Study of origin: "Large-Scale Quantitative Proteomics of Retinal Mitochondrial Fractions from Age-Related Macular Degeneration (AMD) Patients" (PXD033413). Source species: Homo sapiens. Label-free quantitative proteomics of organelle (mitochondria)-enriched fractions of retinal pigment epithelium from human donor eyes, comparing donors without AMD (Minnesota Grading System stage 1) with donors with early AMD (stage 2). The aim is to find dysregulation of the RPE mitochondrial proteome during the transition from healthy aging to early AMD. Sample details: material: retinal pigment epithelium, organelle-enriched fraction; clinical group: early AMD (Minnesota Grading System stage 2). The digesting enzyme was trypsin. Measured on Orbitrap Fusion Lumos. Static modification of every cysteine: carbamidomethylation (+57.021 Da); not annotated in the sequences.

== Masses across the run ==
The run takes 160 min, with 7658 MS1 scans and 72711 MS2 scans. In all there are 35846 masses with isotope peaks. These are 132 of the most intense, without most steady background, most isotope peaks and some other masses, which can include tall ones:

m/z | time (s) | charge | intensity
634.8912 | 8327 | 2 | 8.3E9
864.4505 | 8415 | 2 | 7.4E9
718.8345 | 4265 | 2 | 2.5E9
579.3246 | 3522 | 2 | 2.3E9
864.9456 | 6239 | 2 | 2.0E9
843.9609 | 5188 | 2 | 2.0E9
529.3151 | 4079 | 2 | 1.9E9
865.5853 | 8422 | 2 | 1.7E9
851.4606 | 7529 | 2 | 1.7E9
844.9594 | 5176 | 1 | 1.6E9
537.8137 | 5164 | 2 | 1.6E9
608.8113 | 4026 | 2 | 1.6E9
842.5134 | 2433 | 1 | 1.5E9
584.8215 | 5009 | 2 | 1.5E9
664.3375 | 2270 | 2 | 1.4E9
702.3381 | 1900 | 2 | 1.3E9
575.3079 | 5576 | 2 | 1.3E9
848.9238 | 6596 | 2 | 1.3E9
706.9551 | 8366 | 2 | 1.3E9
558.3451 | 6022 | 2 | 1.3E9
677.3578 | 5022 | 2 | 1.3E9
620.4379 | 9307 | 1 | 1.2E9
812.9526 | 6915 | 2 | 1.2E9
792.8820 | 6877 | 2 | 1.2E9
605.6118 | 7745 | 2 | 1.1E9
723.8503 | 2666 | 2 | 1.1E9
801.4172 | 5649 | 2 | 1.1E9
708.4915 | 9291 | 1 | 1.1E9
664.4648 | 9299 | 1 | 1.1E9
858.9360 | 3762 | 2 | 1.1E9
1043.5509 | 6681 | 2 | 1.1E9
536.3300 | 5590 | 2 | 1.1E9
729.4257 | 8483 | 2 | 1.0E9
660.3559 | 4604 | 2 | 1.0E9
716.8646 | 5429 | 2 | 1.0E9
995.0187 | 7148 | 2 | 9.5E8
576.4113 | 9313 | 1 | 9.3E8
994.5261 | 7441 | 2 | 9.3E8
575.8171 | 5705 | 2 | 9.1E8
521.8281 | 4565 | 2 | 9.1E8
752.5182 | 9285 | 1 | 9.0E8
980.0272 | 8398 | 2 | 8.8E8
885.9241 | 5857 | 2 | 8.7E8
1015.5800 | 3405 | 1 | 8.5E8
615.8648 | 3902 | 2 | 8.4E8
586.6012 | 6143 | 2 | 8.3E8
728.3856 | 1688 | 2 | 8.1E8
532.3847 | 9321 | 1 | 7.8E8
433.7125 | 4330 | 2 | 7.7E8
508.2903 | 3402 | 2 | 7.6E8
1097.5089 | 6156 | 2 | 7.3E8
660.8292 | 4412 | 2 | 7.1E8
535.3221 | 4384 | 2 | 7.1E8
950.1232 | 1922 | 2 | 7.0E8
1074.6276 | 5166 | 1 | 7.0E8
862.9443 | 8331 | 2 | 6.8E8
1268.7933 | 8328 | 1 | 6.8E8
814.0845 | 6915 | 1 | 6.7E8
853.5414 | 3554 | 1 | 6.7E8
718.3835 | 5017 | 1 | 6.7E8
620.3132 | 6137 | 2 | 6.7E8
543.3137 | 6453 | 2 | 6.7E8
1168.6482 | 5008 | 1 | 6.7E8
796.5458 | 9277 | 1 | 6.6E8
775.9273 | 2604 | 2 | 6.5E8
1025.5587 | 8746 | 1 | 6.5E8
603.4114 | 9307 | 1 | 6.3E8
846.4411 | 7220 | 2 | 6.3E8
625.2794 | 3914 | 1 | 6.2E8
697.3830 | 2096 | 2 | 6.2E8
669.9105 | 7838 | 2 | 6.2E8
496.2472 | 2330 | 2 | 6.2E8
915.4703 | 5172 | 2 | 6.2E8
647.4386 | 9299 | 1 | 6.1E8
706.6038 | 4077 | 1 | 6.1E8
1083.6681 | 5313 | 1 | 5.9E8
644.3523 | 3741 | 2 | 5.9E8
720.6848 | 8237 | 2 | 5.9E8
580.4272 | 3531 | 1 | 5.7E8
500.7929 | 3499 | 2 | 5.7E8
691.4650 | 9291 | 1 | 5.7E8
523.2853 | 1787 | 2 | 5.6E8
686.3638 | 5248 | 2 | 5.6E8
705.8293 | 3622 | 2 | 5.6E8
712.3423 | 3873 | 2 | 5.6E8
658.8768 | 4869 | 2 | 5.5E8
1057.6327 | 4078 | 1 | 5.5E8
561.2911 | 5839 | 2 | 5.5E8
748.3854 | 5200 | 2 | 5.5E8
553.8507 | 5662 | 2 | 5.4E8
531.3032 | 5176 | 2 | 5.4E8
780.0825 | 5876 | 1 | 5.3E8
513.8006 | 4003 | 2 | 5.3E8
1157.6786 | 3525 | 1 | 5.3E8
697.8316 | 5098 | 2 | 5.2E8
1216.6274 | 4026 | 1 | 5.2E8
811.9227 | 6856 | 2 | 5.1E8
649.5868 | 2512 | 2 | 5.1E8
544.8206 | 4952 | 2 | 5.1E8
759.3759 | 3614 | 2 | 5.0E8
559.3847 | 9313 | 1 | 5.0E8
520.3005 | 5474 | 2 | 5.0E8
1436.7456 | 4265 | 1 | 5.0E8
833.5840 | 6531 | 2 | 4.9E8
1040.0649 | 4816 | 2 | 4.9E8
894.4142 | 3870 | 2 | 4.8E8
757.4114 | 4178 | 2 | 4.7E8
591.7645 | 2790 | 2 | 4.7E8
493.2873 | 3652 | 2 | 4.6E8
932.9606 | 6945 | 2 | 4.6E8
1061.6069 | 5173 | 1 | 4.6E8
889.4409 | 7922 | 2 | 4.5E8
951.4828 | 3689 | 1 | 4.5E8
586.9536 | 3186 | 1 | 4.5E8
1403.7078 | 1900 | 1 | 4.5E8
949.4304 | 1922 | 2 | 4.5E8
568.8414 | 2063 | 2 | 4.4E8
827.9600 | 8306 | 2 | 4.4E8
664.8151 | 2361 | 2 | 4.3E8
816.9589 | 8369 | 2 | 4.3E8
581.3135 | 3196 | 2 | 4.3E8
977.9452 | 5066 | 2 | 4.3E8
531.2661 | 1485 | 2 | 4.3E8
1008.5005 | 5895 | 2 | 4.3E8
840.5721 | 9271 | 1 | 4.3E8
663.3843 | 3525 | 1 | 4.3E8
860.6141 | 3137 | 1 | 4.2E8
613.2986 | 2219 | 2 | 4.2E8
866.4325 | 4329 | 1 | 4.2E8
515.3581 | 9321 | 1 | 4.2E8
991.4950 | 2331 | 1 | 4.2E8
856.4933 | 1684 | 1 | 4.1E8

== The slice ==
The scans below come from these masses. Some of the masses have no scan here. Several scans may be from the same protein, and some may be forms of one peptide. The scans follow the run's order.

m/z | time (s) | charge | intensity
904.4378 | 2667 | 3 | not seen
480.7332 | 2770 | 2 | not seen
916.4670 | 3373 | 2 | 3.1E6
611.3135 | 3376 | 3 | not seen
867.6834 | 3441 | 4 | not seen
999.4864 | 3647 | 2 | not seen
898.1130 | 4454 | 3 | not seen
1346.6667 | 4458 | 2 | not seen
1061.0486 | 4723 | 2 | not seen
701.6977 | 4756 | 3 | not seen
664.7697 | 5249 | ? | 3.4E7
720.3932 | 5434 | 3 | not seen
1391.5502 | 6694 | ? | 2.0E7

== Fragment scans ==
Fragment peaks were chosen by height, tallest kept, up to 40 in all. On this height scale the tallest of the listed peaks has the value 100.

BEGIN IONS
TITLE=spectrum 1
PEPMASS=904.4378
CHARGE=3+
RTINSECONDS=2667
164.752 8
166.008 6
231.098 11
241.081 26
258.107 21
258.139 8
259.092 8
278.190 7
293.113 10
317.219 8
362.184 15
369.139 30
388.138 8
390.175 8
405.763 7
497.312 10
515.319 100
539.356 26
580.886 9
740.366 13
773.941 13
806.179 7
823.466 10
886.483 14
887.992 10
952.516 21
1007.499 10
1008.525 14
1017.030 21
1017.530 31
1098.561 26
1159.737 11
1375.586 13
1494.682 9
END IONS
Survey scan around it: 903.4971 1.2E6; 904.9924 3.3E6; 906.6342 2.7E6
Assigned peaks: 231.098 [a2] | 241.081 [b2-H2O] | 258.107 [EQ internal] | 259.092 [b2] | 293.113 [EY internal] | 369.139 [b3-H2O] | 388.138 [EEE internal] | 539.356 [y5] | 773.941 [y14²⁺] | 823.466 [y15²⁺] | 887.992 [y16²⁺] | 952.516 [y17²⁺] | 1008.525 [y18-NH3²⁺] | 1017.030 [y18²⁺] | 1017.530 [y18²⁺+i] | 1098.561 [y19²⁺] | 1159.737 [y11]
Candidates:
1. EEQEYEEEVEEEPRPAAKPPVVK, 0.90

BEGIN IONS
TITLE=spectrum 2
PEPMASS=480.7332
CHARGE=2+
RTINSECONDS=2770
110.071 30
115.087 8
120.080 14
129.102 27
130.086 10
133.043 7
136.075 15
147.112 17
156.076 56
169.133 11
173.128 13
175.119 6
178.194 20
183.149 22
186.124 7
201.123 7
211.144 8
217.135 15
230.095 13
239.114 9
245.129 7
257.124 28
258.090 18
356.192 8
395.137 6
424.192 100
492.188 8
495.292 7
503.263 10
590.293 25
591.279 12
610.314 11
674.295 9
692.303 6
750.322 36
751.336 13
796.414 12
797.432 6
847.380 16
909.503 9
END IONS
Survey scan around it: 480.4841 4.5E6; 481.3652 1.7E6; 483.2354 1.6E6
Assigned peaks: 110.071 [imm H] | 120.080 [imm F] | 133.043 [imm C(cam)] | 156.076 [y1] | 173.128 [VT-CO internal] | 183.149 [a2] | 201.123 [VT internal] | 211.144 [b2] | 230.095 [PC-CO internal] | 239.114 [y2-H2O] | 257.124 [y2] | 258.090 [PC internal] | 356.192 [y3] | 395.137 [CSF internal] | 424.192 [y7²⁺] | 492.188 [PCSF internal] | 503.263 [y4] | 590.293 [y5] | 692.303 [PCSFVT internal] | 750.322 [y6] | 847.380 [y7]
Candidates:
1. LPCSFVTH, 0.99

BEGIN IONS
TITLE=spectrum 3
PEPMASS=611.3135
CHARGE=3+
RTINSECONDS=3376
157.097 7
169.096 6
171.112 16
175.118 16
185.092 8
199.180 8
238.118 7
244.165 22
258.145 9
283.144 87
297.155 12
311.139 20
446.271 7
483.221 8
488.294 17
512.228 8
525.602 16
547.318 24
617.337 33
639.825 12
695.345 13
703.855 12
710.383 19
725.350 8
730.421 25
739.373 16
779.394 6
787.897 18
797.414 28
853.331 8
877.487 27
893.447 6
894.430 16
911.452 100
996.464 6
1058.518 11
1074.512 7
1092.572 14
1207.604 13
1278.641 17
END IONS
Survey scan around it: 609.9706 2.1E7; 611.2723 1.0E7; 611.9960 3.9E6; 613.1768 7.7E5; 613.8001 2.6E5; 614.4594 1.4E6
Assigned peaks: 171.112 [b2] | 175.118 [y1] | 258.145 [b3] | 297.155 [PAQ internal] | 483.221 [PAQAD internal] | 488.294 [y4] | 525.602 [y14³⁺] | 617.337 [y5] | 639.825 [y11²⁺] | 695.345 [y12-NH3²⁺] | 703.855 [y12²⁺] | 730.421 [y6] | 739.373 [y13²⁺] | 787.897 [y14²⁺] | 877.487 [y7] | 1092.572 [y9] | 1207.604 [y10] | 1278.641 [y11]
Candidates:
1. GLSPAQADSQFLENAKR, 0.99
Likely co-fragmented peptide: YFNSYTLTGR, charge 2, m/z 611.30; its peaks: 311.139 [b2] | 446.271 [y4] | 547.318 [y5] | 710.383 [y6] | 797.414 [y7] | 911.452 [y8] | 1058.518 [y9]

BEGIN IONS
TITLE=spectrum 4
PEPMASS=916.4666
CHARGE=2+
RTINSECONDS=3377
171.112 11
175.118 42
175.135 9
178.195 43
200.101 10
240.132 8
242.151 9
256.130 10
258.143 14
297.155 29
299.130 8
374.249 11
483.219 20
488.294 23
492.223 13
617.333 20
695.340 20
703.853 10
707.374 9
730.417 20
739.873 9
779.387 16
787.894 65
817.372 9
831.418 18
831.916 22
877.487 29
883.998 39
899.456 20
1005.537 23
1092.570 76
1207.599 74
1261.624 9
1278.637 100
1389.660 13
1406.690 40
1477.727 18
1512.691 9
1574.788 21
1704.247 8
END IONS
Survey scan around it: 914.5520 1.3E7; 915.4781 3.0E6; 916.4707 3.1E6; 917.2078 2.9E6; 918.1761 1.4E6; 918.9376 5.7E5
The same neutral mass as scan 3, at another charge and at about the same time. Shared peaks include scan 3's y5, y6, y7, y9, y10, y11, y12²⁺ and y14²⁺.
Assigned peaks: 171.112 [b2] | 175.118 [y1] | 200.101 [AQ internal] | 240.132 [b3-H2O] | 256.130 [SPA internal] | 258.143 [b3] | 297.155 [PAQ internal] | 374.249 [y3] | 483.219 [PAQAD internal] | 488.294 [y4] | 617.333 [y5] | 695.340 [y12-NH3²⁺] | 703.853 [y12²⁺] | 730.417 [y6] | 779.387 [y14-NH3²⁺] | 787.894 [y14²⁺] | 831.418 [y15²⁺] | 831.916 [y15²⁺+i] | 877.487 [y7] | 1005.537 [y8] | 1092.570 [y9] | 1207.599 [y10] | 1261.624 [y11-NH3] | 1278.637 [y11] | 1389.660 [y12-NH3] | 1406.690 [y12] | 1477.727 [y13] | 1512.691 [b15-NH3] | 1574.788 [y14]
Candidates:
1. GLSPAQADSQFLENAKR, 0.99

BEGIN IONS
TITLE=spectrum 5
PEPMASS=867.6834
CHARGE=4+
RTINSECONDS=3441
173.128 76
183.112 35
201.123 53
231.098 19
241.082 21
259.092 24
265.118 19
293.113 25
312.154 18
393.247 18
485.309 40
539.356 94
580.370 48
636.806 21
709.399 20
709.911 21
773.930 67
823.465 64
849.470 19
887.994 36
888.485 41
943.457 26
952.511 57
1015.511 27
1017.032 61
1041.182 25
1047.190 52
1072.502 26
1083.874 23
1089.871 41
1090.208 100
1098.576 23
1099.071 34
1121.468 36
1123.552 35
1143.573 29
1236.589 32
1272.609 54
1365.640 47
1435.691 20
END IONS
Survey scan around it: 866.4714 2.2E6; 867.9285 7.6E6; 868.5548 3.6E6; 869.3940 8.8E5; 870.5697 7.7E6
Relative to scan 1, the neutral mass is about 756.41 Da heavier. Recurring here: scan 1's y5, y14²⁺, y15²⁺, y16²⁺, y17²⁺, y18²⁺ and y19²⁺. Moved by the same mass: that scan's b2 to 1015.511 (b9 here).
Assigned peaks: 173.128 [y3²⁺] | 183.112 [b2-H2O] | 201.123 [b2] | 231.098 [TE internal] | 241.082 [EE-H2O internal] | 259.092 [EE internal] | 265.118 [EY-CO internal] | 293.113 [EY internal] | 312.154 [b3-H2O] | 393.247 [PPVV internal] | 539.356 [y5] | 580.370 [y11²⁺] | 636.806 [b11²⁺] | 709.399 [y13²⁺] | 773.930 [y14²⁺] | 823.465 [y15²⁺] | 887.994 [y16²⁺] | 952.511 [y17²⁺] | 1015.511 [b9] | 1017.032 [y18²⁺] | 1089.871 [y28³⁺] | 1090.208 [y28³⁺+i] | 1098.576 [y19²⁺] | 1099.071 [y19²⁺+i] | 1123.552 [y29³⁺] | 1143.573 [b10] | 1272.609 [b11] | 1365.640 [b23²⁺] | 1435.691 [b12]
Candidates:
1. VTEGTIREEQEYEEEVEEEPRPAAKPPVVK, 0.99

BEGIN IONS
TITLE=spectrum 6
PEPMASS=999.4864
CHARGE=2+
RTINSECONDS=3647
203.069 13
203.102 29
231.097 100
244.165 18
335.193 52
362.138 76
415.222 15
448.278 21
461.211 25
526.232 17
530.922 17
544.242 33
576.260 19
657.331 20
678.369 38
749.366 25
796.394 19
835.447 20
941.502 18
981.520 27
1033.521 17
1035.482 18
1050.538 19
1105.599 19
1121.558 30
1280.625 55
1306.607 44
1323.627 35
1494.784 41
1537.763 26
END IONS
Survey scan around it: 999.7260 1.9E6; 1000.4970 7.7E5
Assigned peaks: 203.102 [a2] | 231.097 [b2] | 335.193 [y3] | 362.138 [b3] | 448.278 [y4] | 461.211 [b4] | 544.242 [b5-H2O] | 657.331 [b6-H2O] | 678.369 [y6] | 835.447 [y7] | 1033.521 [y9-NH3] | 1035.482 [b10] | 1050.538 [y9] | 1121.558 [y10] | 1306.607 [y12-NH3] | 1323.627 [y12] | 1537.763 [y14]
Candidates:
1. TEMVTISDASQR[Deamidated]TEISTK, 0.90

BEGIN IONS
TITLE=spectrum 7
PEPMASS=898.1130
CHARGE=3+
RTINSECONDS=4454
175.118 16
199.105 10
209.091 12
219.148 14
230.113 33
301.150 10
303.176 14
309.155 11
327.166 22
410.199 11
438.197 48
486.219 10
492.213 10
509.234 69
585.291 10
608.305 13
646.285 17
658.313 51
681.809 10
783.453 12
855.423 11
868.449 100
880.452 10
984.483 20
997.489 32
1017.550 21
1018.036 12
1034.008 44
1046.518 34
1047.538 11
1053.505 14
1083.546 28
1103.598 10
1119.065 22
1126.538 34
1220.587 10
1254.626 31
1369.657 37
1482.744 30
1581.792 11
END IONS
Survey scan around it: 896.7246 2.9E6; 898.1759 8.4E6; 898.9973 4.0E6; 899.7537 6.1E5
Assigned peaks: 175.118 [y1] | 199.105 [a2] | 209.091 [b2-H2O] | 230.113 [TQ internal] | 301.150 [TQA internal] | 303.176 [y2] | 309.155 [PTQ-H2O internal] | 327.166 [PTQ internal] | 438.197 [b4-H2O] | 486.219 [VEEQ internal] | 509.234 [b5-H2O] | 608.305 [b6-H2O] | 658.313 [y5] | 868.449 [y7] | 984.483 [y16²⁺] | 997.489 [y8] | 1034.008 [y17²⁺] | 1083.546 [y18²⁺] | 1119.065 [y19²⁺] | 1126.538 [y9] | 1254.626 [y10] | 1369.657 [y11] | 1482.744 [y12] | 1581.792 [y13]
Candidates:
1. EPTQAVVEEQVLDKEEPLPEEQR, 0.99

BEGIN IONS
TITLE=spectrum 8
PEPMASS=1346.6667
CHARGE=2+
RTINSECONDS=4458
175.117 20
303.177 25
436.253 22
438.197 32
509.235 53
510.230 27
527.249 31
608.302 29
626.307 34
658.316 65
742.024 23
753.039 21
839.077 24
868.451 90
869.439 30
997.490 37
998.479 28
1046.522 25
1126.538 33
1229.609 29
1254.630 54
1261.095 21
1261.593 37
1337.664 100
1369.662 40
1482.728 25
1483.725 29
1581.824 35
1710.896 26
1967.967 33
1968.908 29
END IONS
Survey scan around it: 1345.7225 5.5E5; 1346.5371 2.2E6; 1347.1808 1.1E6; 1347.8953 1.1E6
Same neutral mass as scan 7, in a different charge state and at about the same time. Recurring here: scan 7's y5, y7, y8, y9, y10, y11, y12 and y13.
Assigned peaks: 175.117 [y1] | 303.177 [y2] | 438.197 [b4-H2O] | 509.235 [b5-H2O] | 510.230 [b5-NH3] | 527.249 [b5] | 608.302 [b6-H2O] | 626.307 [b6] | 658.316 [y5] | 868.451 [y7] | 997.490 [y8] | 1126.538 [y9] | 1254.630 [y10] | 1337.664 [p-H2O²⁺] | 1369.662 [y11] | 1482.728 [y12] | 1483.725 [y12+i] | 1581.824 [y13] | 1967.967 [y16]
Candidates:
1. EPTQAVVEEQVLDKEEPLPEEQR, 0.99

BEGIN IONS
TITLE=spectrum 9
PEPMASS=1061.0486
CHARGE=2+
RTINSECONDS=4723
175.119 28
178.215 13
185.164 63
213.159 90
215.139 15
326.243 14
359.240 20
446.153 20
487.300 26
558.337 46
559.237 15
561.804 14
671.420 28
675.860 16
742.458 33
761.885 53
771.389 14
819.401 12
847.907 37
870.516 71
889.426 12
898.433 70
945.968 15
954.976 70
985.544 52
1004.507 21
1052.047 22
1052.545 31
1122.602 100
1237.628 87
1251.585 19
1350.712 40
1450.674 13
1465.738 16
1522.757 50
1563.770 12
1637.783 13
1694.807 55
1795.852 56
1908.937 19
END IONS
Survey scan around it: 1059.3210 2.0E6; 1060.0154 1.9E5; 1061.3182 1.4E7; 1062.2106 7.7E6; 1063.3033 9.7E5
Assigned peaks: 175.119 [y1] | 185.164 [a2] | 213.159 [b2] | 215.139 [IT internal] | 326.243 [b3] | 359.240 [y3] | 487.300 [y4] | 558.337 [y5] | 561.804 [y10²⁺] | 671.420 [y6] | 675.860 [y12²⁺] | 742.458 [y7] | 761.885 [y14²⁺] | 771.389 [b8] | 819.401 [y15²⁺] | 847.907 [y16²⁺] | 870.516 [y8] | 889.426 [y17-H2O²⁺] | 898.433 [y17²⁺] | 945.968 [y18-H2O²⁺] | 954.976 [y18²⁺] | 985.544 [y9] | 1004.507 [y19²⁺] | 1052.047 [p-H2O²⁺] | 1052.545 [p-NH3²⁺] | 1122.602 [y10] | 1237.628 [y11] | 1251.585 [b12] | 1350.712 [y12] | 1450.674 [b14] | 1465.738 [y13] | 1522.757 [y14] | 1563.770 [b15] | 1637.783 [y15] | 1694.807 [y16] | 1795.852 [y17] | 1908.937 [y18]
Candidates:
1. IVITGDGDIDHDQALAQAIR, 0.99

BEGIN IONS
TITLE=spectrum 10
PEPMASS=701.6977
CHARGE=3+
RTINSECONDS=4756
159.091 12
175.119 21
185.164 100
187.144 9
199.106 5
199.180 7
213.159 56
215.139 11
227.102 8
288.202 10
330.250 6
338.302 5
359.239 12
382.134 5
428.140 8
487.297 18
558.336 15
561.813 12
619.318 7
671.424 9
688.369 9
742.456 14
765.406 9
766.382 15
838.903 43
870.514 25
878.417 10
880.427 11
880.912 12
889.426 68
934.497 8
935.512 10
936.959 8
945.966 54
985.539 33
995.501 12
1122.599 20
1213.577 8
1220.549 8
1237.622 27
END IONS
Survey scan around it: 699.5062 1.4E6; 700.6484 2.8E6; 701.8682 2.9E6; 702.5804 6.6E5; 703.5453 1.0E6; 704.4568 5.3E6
Assigned peaks: 175.119 [y1] | 185.164 [a2] | 187.144 [IT-CO internal] | 213.159 [b2] | 215.139 [IT internal] | 288.202 [y2] | 359.239 [y3] | 487.297 [y4] | 558.336 [y5] | 619.318 [y11²⁺] | 671.424 [y6] | 742.456 [y7] | 838.903 [y16²⁺] | 870.514 [y8] | 880.427 [y17-H2O²⁺] | 880.912 [y17-NH3²⁺] | 889.426 [y17²⁺] | 936.959 [y18-H2O²⁺] | 945.966 [y18²⁺] | 985.539 [y9] | 995.501 [y19²⁺] | 1122.599 [y10] | 1237.622 [y11]
Candidates:
1. IVITGDGD[Dehydrated]IDHDQALAQAIR, 0.45
2. IVITGD[Dehydrated]GDIDHDQALAQAIR, 0.40
3. another sequence or form, 0.15

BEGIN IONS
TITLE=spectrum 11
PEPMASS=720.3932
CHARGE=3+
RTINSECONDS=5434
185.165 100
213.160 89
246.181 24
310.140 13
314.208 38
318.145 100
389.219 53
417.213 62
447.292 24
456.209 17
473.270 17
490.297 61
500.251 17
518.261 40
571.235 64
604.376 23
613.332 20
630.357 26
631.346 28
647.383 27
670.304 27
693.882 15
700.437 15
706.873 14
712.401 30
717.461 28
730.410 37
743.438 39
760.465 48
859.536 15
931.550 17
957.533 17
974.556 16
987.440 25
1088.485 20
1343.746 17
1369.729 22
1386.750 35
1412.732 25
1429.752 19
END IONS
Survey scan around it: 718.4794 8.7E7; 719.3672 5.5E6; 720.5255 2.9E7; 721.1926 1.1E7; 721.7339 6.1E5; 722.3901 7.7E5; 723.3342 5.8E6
Assigned peaks: nothing assigned
Candidates: not identified

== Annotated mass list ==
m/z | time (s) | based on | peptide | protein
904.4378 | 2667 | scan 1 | EEQEYEEEVEEEPRPAAKPPVVK | a variant or close relative of EPB41L2
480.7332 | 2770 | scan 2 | LPCSFVTH | EPB41L2 (or a close relative)
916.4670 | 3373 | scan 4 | GLSPAQADSQFLENAKR | EPB41L2
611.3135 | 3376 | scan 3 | GLSPAQADSQFLENAKR | EPB41L2
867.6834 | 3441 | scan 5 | VTEGTIREEQEYEEEVEEEPRPAAKPPVVK | a variant or close relative of EPB41L2
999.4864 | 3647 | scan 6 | TEMVTISDASQR[Deamidated]TEISTK | EPB41L2
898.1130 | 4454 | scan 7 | EPTQAVVEEQVLDKEEPLPEEQR | EPB41L2
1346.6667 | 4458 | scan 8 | EPTQAVVEEQVLDKEEPLPEEQR | EPB41L2
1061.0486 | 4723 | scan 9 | IVITGDGDIDHDQALAQAIR | EPB41L2
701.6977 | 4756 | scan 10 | IVITGDGD[Dehydrated]IDHDQALAQAIR (site uncertain) | EPB41L2
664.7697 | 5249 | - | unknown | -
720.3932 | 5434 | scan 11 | unknown | -
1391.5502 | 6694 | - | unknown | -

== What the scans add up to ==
- Scans 1, 2, 3, 4, 5, 6, 7, 8, 9 and 10: 7 peptides of Band 4.1-like protein 2 (EPB41L2, O43491) or of its close relatives.